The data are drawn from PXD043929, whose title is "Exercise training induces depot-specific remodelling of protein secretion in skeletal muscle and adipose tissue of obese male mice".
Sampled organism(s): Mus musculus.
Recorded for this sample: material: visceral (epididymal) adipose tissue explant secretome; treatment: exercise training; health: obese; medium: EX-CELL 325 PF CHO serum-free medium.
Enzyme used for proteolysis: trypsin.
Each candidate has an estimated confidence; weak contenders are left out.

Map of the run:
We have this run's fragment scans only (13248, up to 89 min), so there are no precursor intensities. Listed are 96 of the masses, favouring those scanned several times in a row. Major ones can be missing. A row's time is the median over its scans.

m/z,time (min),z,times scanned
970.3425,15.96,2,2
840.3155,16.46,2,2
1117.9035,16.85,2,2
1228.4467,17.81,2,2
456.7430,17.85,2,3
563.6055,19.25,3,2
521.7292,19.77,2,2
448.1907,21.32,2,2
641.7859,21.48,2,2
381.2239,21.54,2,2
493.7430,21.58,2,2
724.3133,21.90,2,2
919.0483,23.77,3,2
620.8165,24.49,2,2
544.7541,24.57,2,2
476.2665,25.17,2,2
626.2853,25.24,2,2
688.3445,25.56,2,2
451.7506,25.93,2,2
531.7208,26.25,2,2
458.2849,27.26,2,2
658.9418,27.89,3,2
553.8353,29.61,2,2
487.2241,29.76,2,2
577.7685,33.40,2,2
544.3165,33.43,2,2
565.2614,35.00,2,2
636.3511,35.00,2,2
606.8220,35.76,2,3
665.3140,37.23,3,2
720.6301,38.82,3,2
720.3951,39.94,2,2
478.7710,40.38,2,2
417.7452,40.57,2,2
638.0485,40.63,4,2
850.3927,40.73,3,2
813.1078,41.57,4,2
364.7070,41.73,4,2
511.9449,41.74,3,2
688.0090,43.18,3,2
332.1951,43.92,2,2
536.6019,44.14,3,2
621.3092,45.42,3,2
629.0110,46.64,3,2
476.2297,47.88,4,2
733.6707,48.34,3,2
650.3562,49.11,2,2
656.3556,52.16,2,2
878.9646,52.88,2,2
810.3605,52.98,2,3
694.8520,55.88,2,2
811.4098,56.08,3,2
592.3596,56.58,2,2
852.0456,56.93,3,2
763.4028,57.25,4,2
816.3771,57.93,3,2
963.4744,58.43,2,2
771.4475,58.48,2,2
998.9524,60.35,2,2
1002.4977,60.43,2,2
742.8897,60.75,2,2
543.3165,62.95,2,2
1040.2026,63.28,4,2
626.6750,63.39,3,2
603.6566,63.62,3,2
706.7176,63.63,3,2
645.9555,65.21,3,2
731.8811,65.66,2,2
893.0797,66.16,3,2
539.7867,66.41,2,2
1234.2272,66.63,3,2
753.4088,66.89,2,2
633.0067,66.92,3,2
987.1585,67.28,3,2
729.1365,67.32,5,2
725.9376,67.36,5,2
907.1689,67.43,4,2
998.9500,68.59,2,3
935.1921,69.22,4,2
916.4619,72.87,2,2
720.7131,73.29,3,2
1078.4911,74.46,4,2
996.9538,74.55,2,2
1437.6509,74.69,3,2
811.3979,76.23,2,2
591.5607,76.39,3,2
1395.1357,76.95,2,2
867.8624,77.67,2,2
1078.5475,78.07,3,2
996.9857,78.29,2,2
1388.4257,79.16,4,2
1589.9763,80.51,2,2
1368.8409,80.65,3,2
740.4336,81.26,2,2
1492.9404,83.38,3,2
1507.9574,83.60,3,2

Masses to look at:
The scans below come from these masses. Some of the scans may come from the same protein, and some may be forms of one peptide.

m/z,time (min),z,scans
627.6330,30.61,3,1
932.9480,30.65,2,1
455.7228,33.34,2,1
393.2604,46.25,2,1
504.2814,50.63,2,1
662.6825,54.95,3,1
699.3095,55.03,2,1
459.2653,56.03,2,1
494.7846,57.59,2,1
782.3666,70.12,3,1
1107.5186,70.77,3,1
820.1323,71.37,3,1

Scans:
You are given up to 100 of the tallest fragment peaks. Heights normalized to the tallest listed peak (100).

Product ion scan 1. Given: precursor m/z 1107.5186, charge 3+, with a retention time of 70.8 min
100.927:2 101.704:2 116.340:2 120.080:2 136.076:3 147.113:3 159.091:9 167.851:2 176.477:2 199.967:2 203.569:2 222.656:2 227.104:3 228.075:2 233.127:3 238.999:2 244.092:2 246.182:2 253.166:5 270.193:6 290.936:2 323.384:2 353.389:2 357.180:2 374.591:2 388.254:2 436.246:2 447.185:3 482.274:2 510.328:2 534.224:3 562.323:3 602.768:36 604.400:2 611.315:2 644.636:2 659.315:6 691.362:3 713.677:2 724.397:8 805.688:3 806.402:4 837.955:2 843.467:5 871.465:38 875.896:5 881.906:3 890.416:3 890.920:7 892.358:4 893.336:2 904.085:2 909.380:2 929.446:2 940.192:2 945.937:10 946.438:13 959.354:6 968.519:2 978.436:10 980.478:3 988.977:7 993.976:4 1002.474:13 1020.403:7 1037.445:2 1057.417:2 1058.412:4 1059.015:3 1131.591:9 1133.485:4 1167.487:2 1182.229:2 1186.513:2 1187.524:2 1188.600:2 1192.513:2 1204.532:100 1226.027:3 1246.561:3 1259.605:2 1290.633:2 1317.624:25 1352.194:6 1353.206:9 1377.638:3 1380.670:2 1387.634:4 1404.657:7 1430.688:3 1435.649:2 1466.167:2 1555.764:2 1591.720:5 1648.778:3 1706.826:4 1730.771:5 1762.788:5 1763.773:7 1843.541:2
Putative peptide: LRPDELFPYGESWGDQLLPEGDDESSAAVK - 90%
Protein: Nidogen-2 (Nid2, O88322)
Ion assignments: {"147.113": "y1", "246.182": "y2", "388.254": "y4", "562.323": "y6", "691.362": "y7", "806.402": "y8", "978.436": "y10", "1204.532": "y12", "602.768": "y12++", "1430.688": "y14", "270.193": "b2", "482.274": "b4", "611.315": "b5", "724.397": "b6", "871.465": "b7", "968.519": "b8", "1131.591": "b9", "1188.600": "b10", "1317.624": "b11", "659.315": "b11++", "1404.657": "b12", "1762.788": "b15", "881.906": "b15++", "945.937": "b16++", "1002.474": "b17++", "1059.015": "b18++", "1186.513": "y12-H2O", "1187.524": "y12-NH3", "253.166": "b2-NH3", "233.127": "b4-NH3++", "1387.634": "b12-NH3", "993.976": "b17-NH3++", "843.467": "a7", "227.104": "int. PE", "244.092": "int. DQ", "447.185": "int. PYGE", "120.080": "imm(F)", "136.076": "imm(Y)", "159.091": "imm(W)", "946.438": "b16++ isotope"}

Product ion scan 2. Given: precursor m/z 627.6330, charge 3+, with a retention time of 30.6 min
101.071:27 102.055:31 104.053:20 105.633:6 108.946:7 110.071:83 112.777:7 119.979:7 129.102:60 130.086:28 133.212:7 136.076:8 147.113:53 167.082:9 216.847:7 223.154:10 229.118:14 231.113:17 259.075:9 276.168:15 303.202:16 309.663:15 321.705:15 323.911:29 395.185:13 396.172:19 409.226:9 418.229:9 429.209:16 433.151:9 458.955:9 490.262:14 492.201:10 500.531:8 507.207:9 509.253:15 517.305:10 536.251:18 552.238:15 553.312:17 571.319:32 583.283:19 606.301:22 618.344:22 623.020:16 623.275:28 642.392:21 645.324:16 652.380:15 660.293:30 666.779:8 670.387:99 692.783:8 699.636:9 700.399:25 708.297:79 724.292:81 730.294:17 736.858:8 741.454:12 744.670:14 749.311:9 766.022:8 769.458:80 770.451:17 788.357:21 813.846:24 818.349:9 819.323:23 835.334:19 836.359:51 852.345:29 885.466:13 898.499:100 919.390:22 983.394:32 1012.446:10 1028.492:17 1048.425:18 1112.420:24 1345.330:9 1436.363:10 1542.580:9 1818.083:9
Putative peptide: KIQGGSVVEM(ox)QGDEMTR - 98%
Protein: Isocitrate dehydrogenase [NADP] cytoplasmic (Idh1, O88844)
Ion assignments: {"276.168": "y2", "536.251": "y4", "708.297": "y6", "836.359": "y7", "983.394": "y8", "492.201": "y8++", "571.319": "b6", "670.387": "b7", "769.458": "b8", "898.499": "b9", "818.349": "y7-H2O", "819.323": "y7-NH3", "919.390": "y8-CH4SO", "553.312": "b6-H2O", "652.380": "b7-H2O", "642.392": "a7", "606.301": "precursor-CH4SO+++", "101.071": "imm(Q)", "102.055": "imm(E)", "104.053": "imm(M)"}

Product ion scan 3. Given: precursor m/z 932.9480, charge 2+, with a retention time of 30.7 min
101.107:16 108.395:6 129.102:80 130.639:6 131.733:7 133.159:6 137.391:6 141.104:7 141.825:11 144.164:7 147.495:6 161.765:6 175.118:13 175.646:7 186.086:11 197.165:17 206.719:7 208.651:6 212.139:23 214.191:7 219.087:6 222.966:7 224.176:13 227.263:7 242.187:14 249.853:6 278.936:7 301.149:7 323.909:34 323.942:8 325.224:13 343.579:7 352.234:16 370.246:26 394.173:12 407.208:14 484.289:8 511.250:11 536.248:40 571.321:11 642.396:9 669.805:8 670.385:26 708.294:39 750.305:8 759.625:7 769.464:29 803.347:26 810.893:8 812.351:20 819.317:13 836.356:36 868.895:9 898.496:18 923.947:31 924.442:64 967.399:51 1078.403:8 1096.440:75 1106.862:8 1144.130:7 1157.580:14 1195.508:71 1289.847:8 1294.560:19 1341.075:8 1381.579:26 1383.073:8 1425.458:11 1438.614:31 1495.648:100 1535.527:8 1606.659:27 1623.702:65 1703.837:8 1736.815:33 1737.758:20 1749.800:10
Against scan 2, the neutral mass is about 16.00 Da lighter. Recurring here: scan 2's b6, b7, b8, b9, y4, y6 and y7. Shifted by that mass: that scan's y8 to 967.399.
Putative peptide: KIQGGSVVEMQGDEMTR - 99%
Protein: Isocitrate dehydrogenase [NADP] cytoplasmic (Idh1, O88844)
Ion assignments: {"175.118": "y1", "407.208": "y3", "536.248": "y4", "708.294": "y6", "836.356": "y7", "967.399": "y8", "1096.440": "y9", "1195.508": "y10", "1294.560": "y11", "1438.614": "y13", "1495.648": "y14", "1623.702": "y15", "812.351": "y15++", "1736.815": "y16", "868.895": "y16++", "242.187": "b2", "370.246": "b3", "484.289": "b5", "571.321": "b6", "670.385": "b7", "769.464": "b8", "898.496": "b9", "1157.580": "b11", "819.317": "y7-NH3", "1606.659": "y15-NH3", "803.347": "y15-H2O++", "224.176": "b2-H2O", "352.234": "b3-H2O", "101.107": "a1", "214.191": "a2", "642.396": "a7", "923.947": "precursor-H2O++", "924.442": "precursor-NH3++", "186.086": "int. QG", "301.149": "int. GGSV"}

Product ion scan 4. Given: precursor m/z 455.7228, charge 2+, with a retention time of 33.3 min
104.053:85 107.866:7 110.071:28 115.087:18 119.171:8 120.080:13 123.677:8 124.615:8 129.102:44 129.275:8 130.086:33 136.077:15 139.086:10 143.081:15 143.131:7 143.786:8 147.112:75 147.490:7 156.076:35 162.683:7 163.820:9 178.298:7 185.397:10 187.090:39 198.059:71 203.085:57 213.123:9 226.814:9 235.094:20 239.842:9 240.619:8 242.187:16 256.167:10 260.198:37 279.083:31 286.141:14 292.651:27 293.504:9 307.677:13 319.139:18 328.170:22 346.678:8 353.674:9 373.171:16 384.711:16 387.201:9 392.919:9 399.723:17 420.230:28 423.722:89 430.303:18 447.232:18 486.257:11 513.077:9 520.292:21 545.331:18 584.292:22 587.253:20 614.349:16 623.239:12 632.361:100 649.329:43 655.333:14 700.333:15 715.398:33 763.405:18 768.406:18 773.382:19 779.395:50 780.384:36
Putative peptide: MM(ox)SN(deam)GILK - 60%; alternatively M(ox)MSN(deam)GILK - 35%
Protein: Adenosylhomocysteinase (Ahcy, P50247)
Ion assignments (first sequence): {"147.112": "y1", "260.198": "y2", "430.303": "y4", "545.331": "y5", "632.361": "y6", "779.395": "y7", "279.083": "b2", "129.102": "y1-H2O", "130.086": "y1-NH3", "242.187": "y2-H2O", "614.349": "y6-H2O", "307.677": "y6-H2O++", "715.398": "y7-CH4SO", "700.333": "b7-CH4SO", "423.722": "precursor-CH4SO++", "286.141": "int. N(deam)GI", "373.171": "int. SN(deam)GI", "104.053": "imm(M)"}

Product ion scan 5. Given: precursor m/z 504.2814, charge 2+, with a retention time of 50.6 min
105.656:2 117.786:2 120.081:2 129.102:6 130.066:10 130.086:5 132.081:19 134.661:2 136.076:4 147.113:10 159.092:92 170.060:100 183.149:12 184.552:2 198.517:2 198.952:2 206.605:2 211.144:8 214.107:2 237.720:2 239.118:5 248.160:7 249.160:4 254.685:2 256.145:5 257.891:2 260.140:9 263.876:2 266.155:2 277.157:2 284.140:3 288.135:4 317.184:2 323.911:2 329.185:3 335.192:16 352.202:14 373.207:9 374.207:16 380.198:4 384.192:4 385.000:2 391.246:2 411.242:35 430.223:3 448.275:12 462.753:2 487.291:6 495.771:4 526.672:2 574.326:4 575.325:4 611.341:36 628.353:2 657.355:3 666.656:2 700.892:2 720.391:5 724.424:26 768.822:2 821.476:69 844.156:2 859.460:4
Putative peptide: WPLYLSTK - 99%
Protein: Isocitrate dehydrogenase [NADP] cytoplasmic (Idh1, O88844) (or a close relative)
Ion assignments: {"147.113": "y1", "248.160": "y2", "335.192": "y3", "448.275": "y4", "611.341": "y5", "724.424": "y6", "821.476": "y7", "411.242": "y7++", "284.140": "b2", "129.102": "y1-H2O", "130.086": "y1-NH3", "317.184": "y3-H2O", "256.145": "a2", "495.771": "precursor-NH3++", "183.149": "int. PL-CO", "211.144": "int. PL", "249.160": "int. LY-CO", "277.157": "int. LY", "374.207": "int. PLY", "487.291": "int. PLYL", "574.326": "int. PLYLS", "136.076": "imm(Y)", "159.092": "imm(W)"}

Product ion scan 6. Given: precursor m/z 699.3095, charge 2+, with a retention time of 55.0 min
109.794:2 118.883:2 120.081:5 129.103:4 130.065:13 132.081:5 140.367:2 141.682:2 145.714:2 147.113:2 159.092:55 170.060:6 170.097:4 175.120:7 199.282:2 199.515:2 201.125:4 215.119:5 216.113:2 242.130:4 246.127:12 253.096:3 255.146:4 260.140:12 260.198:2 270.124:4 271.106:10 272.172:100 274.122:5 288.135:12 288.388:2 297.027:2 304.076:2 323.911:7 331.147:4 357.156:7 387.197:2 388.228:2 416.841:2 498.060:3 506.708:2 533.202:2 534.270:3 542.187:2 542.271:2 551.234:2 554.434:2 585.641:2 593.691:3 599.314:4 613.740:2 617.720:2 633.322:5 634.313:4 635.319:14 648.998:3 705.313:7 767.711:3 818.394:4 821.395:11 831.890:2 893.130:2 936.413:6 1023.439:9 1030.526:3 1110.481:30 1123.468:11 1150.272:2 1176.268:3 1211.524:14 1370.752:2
Putative peptide: WTSSDWTFDPR - 99%
Protein: Kynurenine--oxoglutarate transaminase 3 (Kyat3, Q71RI9)
Ion assignments: {"175.120": "y1", "272.172": "y2", "387.197": "y3", "534.270": "y4", "635.319": "y5", "821.395": "y6", "936.413": "y7", "1023.439": "y8", "1110.481": "y9", "1211.524": "y10", "288.135": "b2", "255.146": "y2-NH3", "270.124": "b2-H2O", "357.156": "b3-H2O", "260.140": "a2", "120.081": "imm(F)", "159.092": "imm(W)"}

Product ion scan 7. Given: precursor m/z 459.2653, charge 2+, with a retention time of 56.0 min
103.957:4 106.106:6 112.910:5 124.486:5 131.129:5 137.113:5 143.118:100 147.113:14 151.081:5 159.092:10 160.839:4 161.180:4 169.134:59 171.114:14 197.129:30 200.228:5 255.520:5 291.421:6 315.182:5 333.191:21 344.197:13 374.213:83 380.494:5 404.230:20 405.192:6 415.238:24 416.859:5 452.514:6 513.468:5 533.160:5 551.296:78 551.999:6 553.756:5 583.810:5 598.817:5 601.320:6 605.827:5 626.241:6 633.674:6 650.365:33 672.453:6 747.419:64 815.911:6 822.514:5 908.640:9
Putative peptide: GIPVFAWK - 99%
Protein: Adenosylhomocysteinase (Ahcy, P50247)
Ion assignments: {"147.113": "y1", "333.191": "y2", "404.230": "y3", "551.296": "y4", "650.365": "y5", "747.419": "y6", "374.213": "y6++", "171.114": "b2", "315.182": "y2-H2O", "143.118": "a2", "169.134": "int. PV-CO", "197.129": "int. PV", "344.197": "int. PVF", "405.192": "int. FAW", "159.092": "imm(W)"}

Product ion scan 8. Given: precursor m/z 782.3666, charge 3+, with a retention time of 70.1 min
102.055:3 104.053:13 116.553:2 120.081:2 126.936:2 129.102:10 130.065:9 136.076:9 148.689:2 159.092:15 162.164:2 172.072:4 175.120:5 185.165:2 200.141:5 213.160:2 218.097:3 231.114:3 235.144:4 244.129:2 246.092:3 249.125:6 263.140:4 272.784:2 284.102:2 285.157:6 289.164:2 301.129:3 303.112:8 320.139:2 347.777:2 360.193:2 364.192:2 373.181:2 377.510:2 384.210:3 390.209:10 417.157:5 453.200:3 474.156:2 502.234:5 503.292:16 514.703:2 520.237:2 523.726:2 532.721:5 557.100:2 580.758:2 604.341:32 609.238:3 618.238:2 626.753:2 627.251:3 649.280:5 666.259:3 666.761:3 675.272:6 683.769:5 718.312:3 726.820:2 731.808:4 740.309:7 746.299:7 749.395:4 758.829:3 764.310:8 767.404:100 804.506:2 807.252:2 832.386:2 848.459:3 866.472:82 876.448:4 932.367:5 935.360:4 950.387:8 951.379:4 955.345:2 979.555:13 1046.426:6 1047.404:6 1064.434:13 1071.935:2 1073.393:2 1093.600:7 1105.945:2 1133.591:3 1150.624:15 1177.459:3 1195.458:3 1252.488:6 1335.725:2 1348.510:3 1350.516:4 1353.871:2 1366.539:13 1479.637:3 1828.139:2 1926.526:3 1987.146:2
Putative peptide: EFKDEDWNMGNIVYTLTNR - 99%
Protein: 1,4-alpha-glucan-branching enzyme (Gbe1, Q9D6Y9)
Ion assignments: {"175.120": "y1", "289.164": "y2", "390.209": "y3", "503.292": "y4", "604.341": "y5", "767.404": "y6", "384.210": "y6++", "866.472": "y7", "979.555": "y8", "1093.600": "y9", "1150.624": "y10", "520.237": "b4", "649.280": "b5", "764.310": "b6", "950.387": "b7", "1064.434": "b8", "532.721": "b8++", "1195.458": "b9", "1252.488": "b10", "626.753": "b10++", "1366.539": "b11", "683.769": "b11++", "1479.637": "b12", "740.309": "b12++", "373.181": "y3-NH3", "749.395": "y6-H2O", "848.459": "y7-H2O", "1133.591": "y10-NH3", "502.234": "b4-H2O", "746.299": "b6-H2O", "932.367": "b7-H2O", "1046.426": "b8-H2O", "1047.404": "b8-NH3", "1177.459": "b9-H2O", "618.238": "b10-NH3++", "1348.510": "b11-H2O", "731.808": "b12-NH3++", "102.055": "a1", "249.125": "a2", "172.072": "int. GN", "185.165": "int. IV-CO", "213.160": "int. IV", "218.097": "int. NM-CO", "235.144": "int. VY-CO", "244.129": "int. KD", "246.092": "int. NM", "263.140": "int. VY", "285.157": "int. GNI", "301.129": "int. WN", "303.112": "int. NMG", "417.157": "int. NMGN", "104.053": "imm(M)", "120.081": "imm(F)", "136.076": "imm(Y)", "159.092": "imm(W)"}

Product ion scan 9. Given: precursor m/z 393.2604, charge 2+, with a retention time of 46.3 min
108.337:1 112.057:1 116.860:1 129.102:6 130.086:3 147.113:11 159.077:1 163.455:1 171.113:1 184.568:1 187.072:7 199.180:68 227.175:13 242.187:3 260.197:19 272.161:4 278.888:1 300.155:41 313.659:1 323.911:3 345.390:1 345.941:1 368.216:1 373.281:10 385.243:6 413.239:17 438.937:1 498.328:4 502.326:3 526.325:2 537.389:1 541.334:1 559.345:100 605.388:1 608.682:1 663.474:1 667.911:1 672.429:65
Putative peptide: LLGELLK - 50%; alternatively IIGELLK - 50%
Protein: Transaldolase (Taldo1, Q93092) (or a close relative)
Ion assignments (first sequence): {"147.113": "y1", "260.197": "y2", "373.281": "y3", "502.326": "y4", "559.345": "y5", "672.429": "y6", "227.175": "b2", "413.239": "b4", "526.325": "b5", "129.102": "y1-H2O", "130.086": "y1-NH3", "242.187": "y2-H2O", "541.334": "y5-H2O", "199.180": "a2", "385.243": "a4", "498.328": "a5", "159.077": "int. GE-CO", "171.113": "int. LG", "187.072": "int. GE", "300.155": "int. LGE"}

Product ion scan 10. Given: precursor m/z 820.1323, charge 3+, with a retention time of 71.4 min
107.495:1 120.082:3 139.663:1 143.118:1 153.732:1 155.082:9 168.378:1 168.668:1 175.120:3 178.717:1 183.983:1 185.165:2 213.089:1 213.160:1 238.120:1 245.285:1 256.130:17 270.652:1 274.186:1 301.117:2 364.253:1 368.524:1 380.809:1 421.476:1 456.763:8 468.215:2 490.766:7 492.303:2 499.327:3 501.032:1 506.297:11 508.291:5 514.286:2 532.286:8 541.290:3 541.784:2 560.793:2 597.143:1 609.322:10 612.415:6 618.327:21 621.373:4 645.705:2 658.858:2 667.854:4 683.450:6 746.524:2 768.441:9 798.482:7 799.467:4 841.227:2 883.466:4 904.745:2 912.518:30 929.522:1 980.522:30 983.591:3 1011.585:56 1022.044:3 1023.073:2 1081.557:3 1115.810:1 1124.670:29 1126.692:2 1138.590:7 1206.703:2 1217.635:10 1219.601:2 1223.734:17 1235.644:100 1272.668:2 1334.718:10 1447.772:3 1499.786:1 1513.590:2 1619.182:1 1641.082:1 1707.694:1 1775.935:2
Putative peptide: KGTVLLADNVIVPGTPDFLAYVR - 99%
Protein: Catechol O-methyltransferase (Comt, O88587)
Ion assignments: {"175.120": "y1", "274.186": "y2", "508.291": "y4", "621.373": "y5", "768.441": "y6", "883.466": "y7", "980.522": "y8", "490.766": "y8++", "1081.557": "y9", "541.290": "y9++", "1138.590": "y10", "1235.644": "y11", "618.327": "y11++", "1334.718": "y12", "667.854": "y12++", "1775.935": "y16", "499.327": "b5", "612.415": "b6", "683.450": "b7", "798.482": "b8", "912.518": "b9", "456.763": "b9++", "1011.585": "b10", "506.297": "b10++", "1124.670": "b11", "1223.734": "b12", "532.286": "y9-H2O++", "560.793": "y10-H2O++", "1217.635": "y11-H2O", "609.322": "y11-H2O++", "658.858": "y12-H2O++", "1206.703": "b12-NH3", "983.591": "a10", "155.082": "int. PG", "185.165": "int. VL-CO", "213.089": "int. PD", "213.160": "int. VL", "238.120": "int. PGT-H2O", "256.130": "int. PGT", "301.117": "int. ADN", "120.082": "imm(F)"}

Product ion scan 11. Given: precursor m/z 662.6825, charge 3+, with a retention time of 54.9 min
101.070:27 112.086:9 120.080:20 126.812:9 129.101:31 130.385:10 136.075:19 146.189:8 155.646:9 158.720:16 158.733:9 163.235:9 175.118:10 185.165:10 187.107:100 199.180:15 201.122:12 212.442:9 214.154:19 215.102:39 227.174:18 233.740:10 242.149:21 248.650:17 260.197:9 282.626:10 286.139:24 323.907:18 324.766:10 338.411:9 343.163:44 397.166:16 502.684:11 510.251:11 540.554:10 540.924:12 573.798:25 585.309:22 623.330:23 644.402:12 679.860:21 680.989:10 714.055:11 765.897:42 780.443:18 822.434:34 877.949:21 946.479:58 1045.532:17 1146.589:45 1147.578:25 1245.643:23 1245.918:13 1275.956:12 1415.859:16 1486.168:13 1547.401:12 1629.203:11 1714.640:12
Putative peptide: DVQIGDIVTVGEC(cam)RPLSK - 90%
Protein: Small ribosomal subunit protein uS17 (Rps11, P62281)
Ion assignments: {"946.479": "y8", "1045.532": "y9", "1146.589": "y10", "573.798": "y10++", "1245.643": "y11", "623.330": "y11++", "765.897": "y14++", "822.434": "y15++", "215.102": "b2", "343.163": "b3", "129.101": "y1-H2O", "877.949": "y16-NH3++", "187.107": "a2", "201.122": "int. VT", "214.154": "int. QI-CO", "242.149": "int. QI", "286.139": "int. IGD", "101.070": "imm(Q)", "112.086": "imm(R-NH3)"}

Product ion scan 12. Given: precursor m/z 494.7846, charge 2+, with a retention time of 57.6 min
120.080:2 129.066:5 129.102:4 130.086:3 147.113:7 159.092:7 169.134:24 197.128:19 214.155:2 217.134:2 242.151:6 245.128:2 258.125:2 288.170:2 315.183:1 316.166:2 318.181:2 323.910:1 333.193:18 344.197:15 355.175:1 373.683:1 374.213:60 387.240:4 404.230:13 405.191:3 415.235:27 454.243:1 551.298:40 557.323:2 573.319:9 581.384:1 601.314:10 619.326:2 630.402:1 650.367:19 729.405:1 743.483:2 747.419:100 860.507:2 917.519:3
Against scan 7, this peptide measures about 71.04 Da heavier. Shared peaks include that scan's y1, y2, y3, y4, y5, y6 and y6++. Shifted by that mass: scan 7's b2 to 242.151 (b3 here).
Putative peptide: AGIPVFAWK - 99%
Protein: Adenosylhomocysteinase (Ahcy, P50247)
Ion assignments: {"147.113": "y1", "333.193": "y2", "404.230": "y3", "551.298": "y4", "650.367": "y5", "747.419": "y6", "374.213": "y6++", "860.507": "y7", "917.519": "y8", "129.066": "b2", "242.151": "b3", "129.102": "y1-H2O", "130.086": "y1-NH3", "315.183": "y2-H2O", "316.166": "y2-NH3", "214.155": "a3", "169.134": "int. PV-CO", "197.128": "int. PV", "258.125": "int. AW", "318.181": "int. VFA", "344.197": "int. PVF", "405.191": "int. FAW", "415.235": "int. PVFA", "601.314": "int. PVFAW", "120.080": "imm(F)", "159.092": "imm(W)"}

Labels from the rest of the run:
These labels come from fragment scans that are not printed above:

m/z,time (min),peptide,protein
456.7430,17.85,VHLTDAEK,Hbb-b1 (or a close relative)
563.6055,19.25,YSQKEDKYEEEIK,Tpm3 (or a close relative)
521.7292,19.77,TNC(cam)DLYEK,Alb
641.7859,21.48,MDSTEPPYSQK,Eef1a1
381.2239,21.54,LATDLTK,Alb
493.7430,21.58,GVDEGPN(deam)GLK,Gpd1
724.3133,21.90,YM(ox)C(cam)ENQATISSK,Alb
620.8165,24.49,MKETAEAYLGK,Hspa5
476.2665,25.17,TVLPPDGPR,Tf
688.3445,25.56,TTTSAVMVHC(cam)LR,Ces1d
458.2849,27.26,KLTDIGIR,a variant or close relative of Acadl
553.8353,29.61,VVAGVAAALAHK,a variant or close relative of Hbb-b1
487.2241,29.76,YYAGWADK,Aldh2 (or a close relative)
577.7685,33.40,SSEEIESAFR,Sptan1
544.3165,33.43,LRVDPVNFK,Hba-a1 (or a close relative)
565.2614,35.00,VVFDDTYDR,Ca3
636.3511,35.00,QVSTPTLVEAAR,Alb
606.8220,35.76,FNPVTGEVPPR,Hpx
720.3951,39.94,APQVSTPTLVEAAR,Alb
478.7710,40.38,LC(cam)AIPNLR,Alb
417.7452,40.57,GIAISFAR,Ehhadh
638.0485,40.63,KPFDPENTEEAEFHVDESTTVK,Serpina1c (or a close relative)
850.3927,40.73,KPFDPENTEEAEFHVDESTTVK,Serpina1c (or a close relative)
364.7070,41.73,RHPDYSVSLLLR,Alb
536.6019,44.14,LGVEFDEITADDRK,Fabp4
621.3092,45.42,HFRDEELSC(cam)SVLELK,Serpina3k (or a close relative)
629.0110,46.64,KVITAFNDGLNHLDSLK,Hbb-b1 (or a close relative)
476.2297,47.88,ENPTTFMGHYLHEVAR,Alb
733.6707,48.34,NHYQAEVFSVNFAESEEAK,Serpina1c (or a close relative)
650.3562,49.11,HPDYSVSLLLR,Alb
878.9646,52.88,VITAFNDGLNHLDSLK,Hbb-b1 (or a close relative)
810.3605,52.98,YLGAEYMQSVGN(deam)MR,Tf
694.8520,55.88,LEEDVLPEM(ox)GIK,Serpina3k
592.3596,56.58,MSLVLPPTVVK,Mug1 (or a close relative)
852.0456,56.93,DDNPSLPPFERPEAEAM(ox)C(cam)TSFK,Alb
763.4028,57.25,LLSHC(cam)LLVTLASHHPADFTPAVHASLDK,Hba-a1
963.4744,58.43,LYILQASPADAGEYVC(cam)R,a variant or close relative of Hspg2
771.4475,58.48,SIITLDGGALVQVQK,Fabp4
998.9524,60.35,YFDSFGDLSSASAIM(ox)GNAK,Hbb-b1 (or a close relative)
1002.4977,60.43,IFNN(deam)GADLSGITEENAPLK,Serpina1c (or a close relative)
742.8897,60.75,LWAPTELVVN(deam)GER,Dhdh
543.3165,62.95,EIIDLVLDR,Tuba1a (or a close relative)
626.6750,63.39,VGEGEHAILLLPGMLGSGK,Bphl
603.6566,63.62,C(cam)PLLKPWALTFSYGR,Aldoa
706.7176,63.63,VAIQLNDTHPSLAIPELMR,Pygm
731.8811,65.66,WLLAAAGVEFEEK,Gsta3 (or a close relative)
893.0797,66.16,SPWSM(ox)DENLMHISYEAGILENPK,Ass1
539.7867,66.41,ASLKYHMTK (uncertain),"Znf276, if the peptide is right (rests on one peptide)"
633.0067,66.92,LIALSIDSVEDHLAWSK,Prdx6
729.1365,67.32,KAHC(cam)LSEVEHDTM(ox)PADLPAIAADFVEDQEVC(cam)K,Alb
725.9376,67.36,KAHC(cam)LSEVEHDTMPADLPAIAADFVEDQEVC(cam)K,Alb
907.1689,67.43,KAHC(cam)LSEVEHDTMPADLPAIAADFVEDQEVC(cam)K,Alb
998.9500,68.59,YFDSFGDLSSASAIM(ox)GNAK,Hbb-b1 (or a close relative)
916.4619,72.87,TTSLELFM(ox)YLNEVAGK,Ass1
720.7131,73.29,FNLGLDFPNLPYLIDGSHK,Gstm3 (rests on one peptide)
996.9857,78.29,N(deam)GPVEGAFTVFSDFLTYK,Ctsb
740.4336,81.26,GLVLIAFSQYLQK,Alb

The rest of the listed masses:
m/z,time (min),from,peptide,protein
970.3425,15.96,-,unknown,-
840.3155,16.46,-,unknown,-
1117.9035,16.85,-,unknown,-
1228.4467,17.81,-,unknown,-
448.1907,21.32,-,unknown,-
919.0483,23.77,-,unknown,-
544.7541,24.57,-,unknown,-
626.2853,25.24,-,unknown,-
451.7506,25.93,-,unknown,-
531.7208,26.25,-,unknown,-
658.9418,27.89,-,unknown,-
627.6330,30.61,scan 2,KIQGGSVVEM(ox)QGDEMTR,Idh1
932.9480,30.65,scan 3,KIQGGSVVEMQGDEMTR,Idh1
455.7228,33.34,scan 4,MM(ox)SN(deam)GILK (site uncertain),Ahcy
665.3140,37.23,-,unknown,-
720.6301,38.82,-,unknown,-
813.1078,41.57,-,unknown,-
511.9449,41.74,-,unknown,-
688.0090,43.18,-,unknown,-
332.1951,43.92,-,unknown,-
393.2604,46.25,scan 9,LLGELLK (I or L uncertain),Taldo1 (or a close relative)
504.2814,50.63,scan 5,WPLYLSTK,Idh1 (or a close relative)
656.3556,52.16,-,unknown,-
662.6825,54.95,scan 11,DVQIGDIVTVGEC(cam)RPLSK,Rps11
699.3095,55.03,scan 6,WTSSDWTFDPR,Kyat3
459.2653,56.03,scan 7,GIPVFAWK,Ahcy
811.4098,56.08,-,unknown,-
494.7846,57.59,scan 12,AGIPVFAWK,Ahcy
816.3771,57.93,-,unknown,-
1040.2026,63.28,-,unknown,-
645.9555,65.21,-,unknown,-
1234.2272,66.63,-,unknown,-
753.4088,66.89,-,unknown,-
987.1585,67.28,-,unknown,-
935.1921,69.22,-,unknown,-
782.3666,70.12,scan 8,EFKDEDWNMGNIVYTLTNR,Gbe1
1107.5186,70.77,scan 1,LRPDELFPYGESWGDQLLPEGDDESSAAVK,Nid2
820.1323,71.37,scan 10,KGTVLLADNVIVPGTPDFLAYVR,Comt
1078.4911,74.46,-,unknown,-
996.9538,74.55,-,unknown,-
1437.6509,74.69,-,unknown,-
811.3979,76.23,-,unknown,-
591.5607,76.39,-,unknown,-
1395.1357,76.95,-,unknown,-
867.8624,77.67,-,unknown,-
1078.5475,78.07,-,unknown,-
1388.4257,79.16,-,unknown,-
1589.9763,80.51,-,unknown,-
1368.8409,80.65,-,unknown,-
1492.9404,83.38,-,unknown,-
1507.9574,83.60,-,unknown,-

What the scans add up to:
- Scans 2, 3 and 5: 2 peptides of Isocitrate dehydrogenase [NADP] cytoplasmic (Idh1, O88844). These scans cover residues 4-20 and 205-212 of its 414 residues. 1 of the peptides could also come from a close relative.
- Scans 4, 7 and 12: 3 peptides of Adenosylhomocysteinase (Ahcy, P50247). These scans cover residues 95-103 and 167-174 of its 432 residues.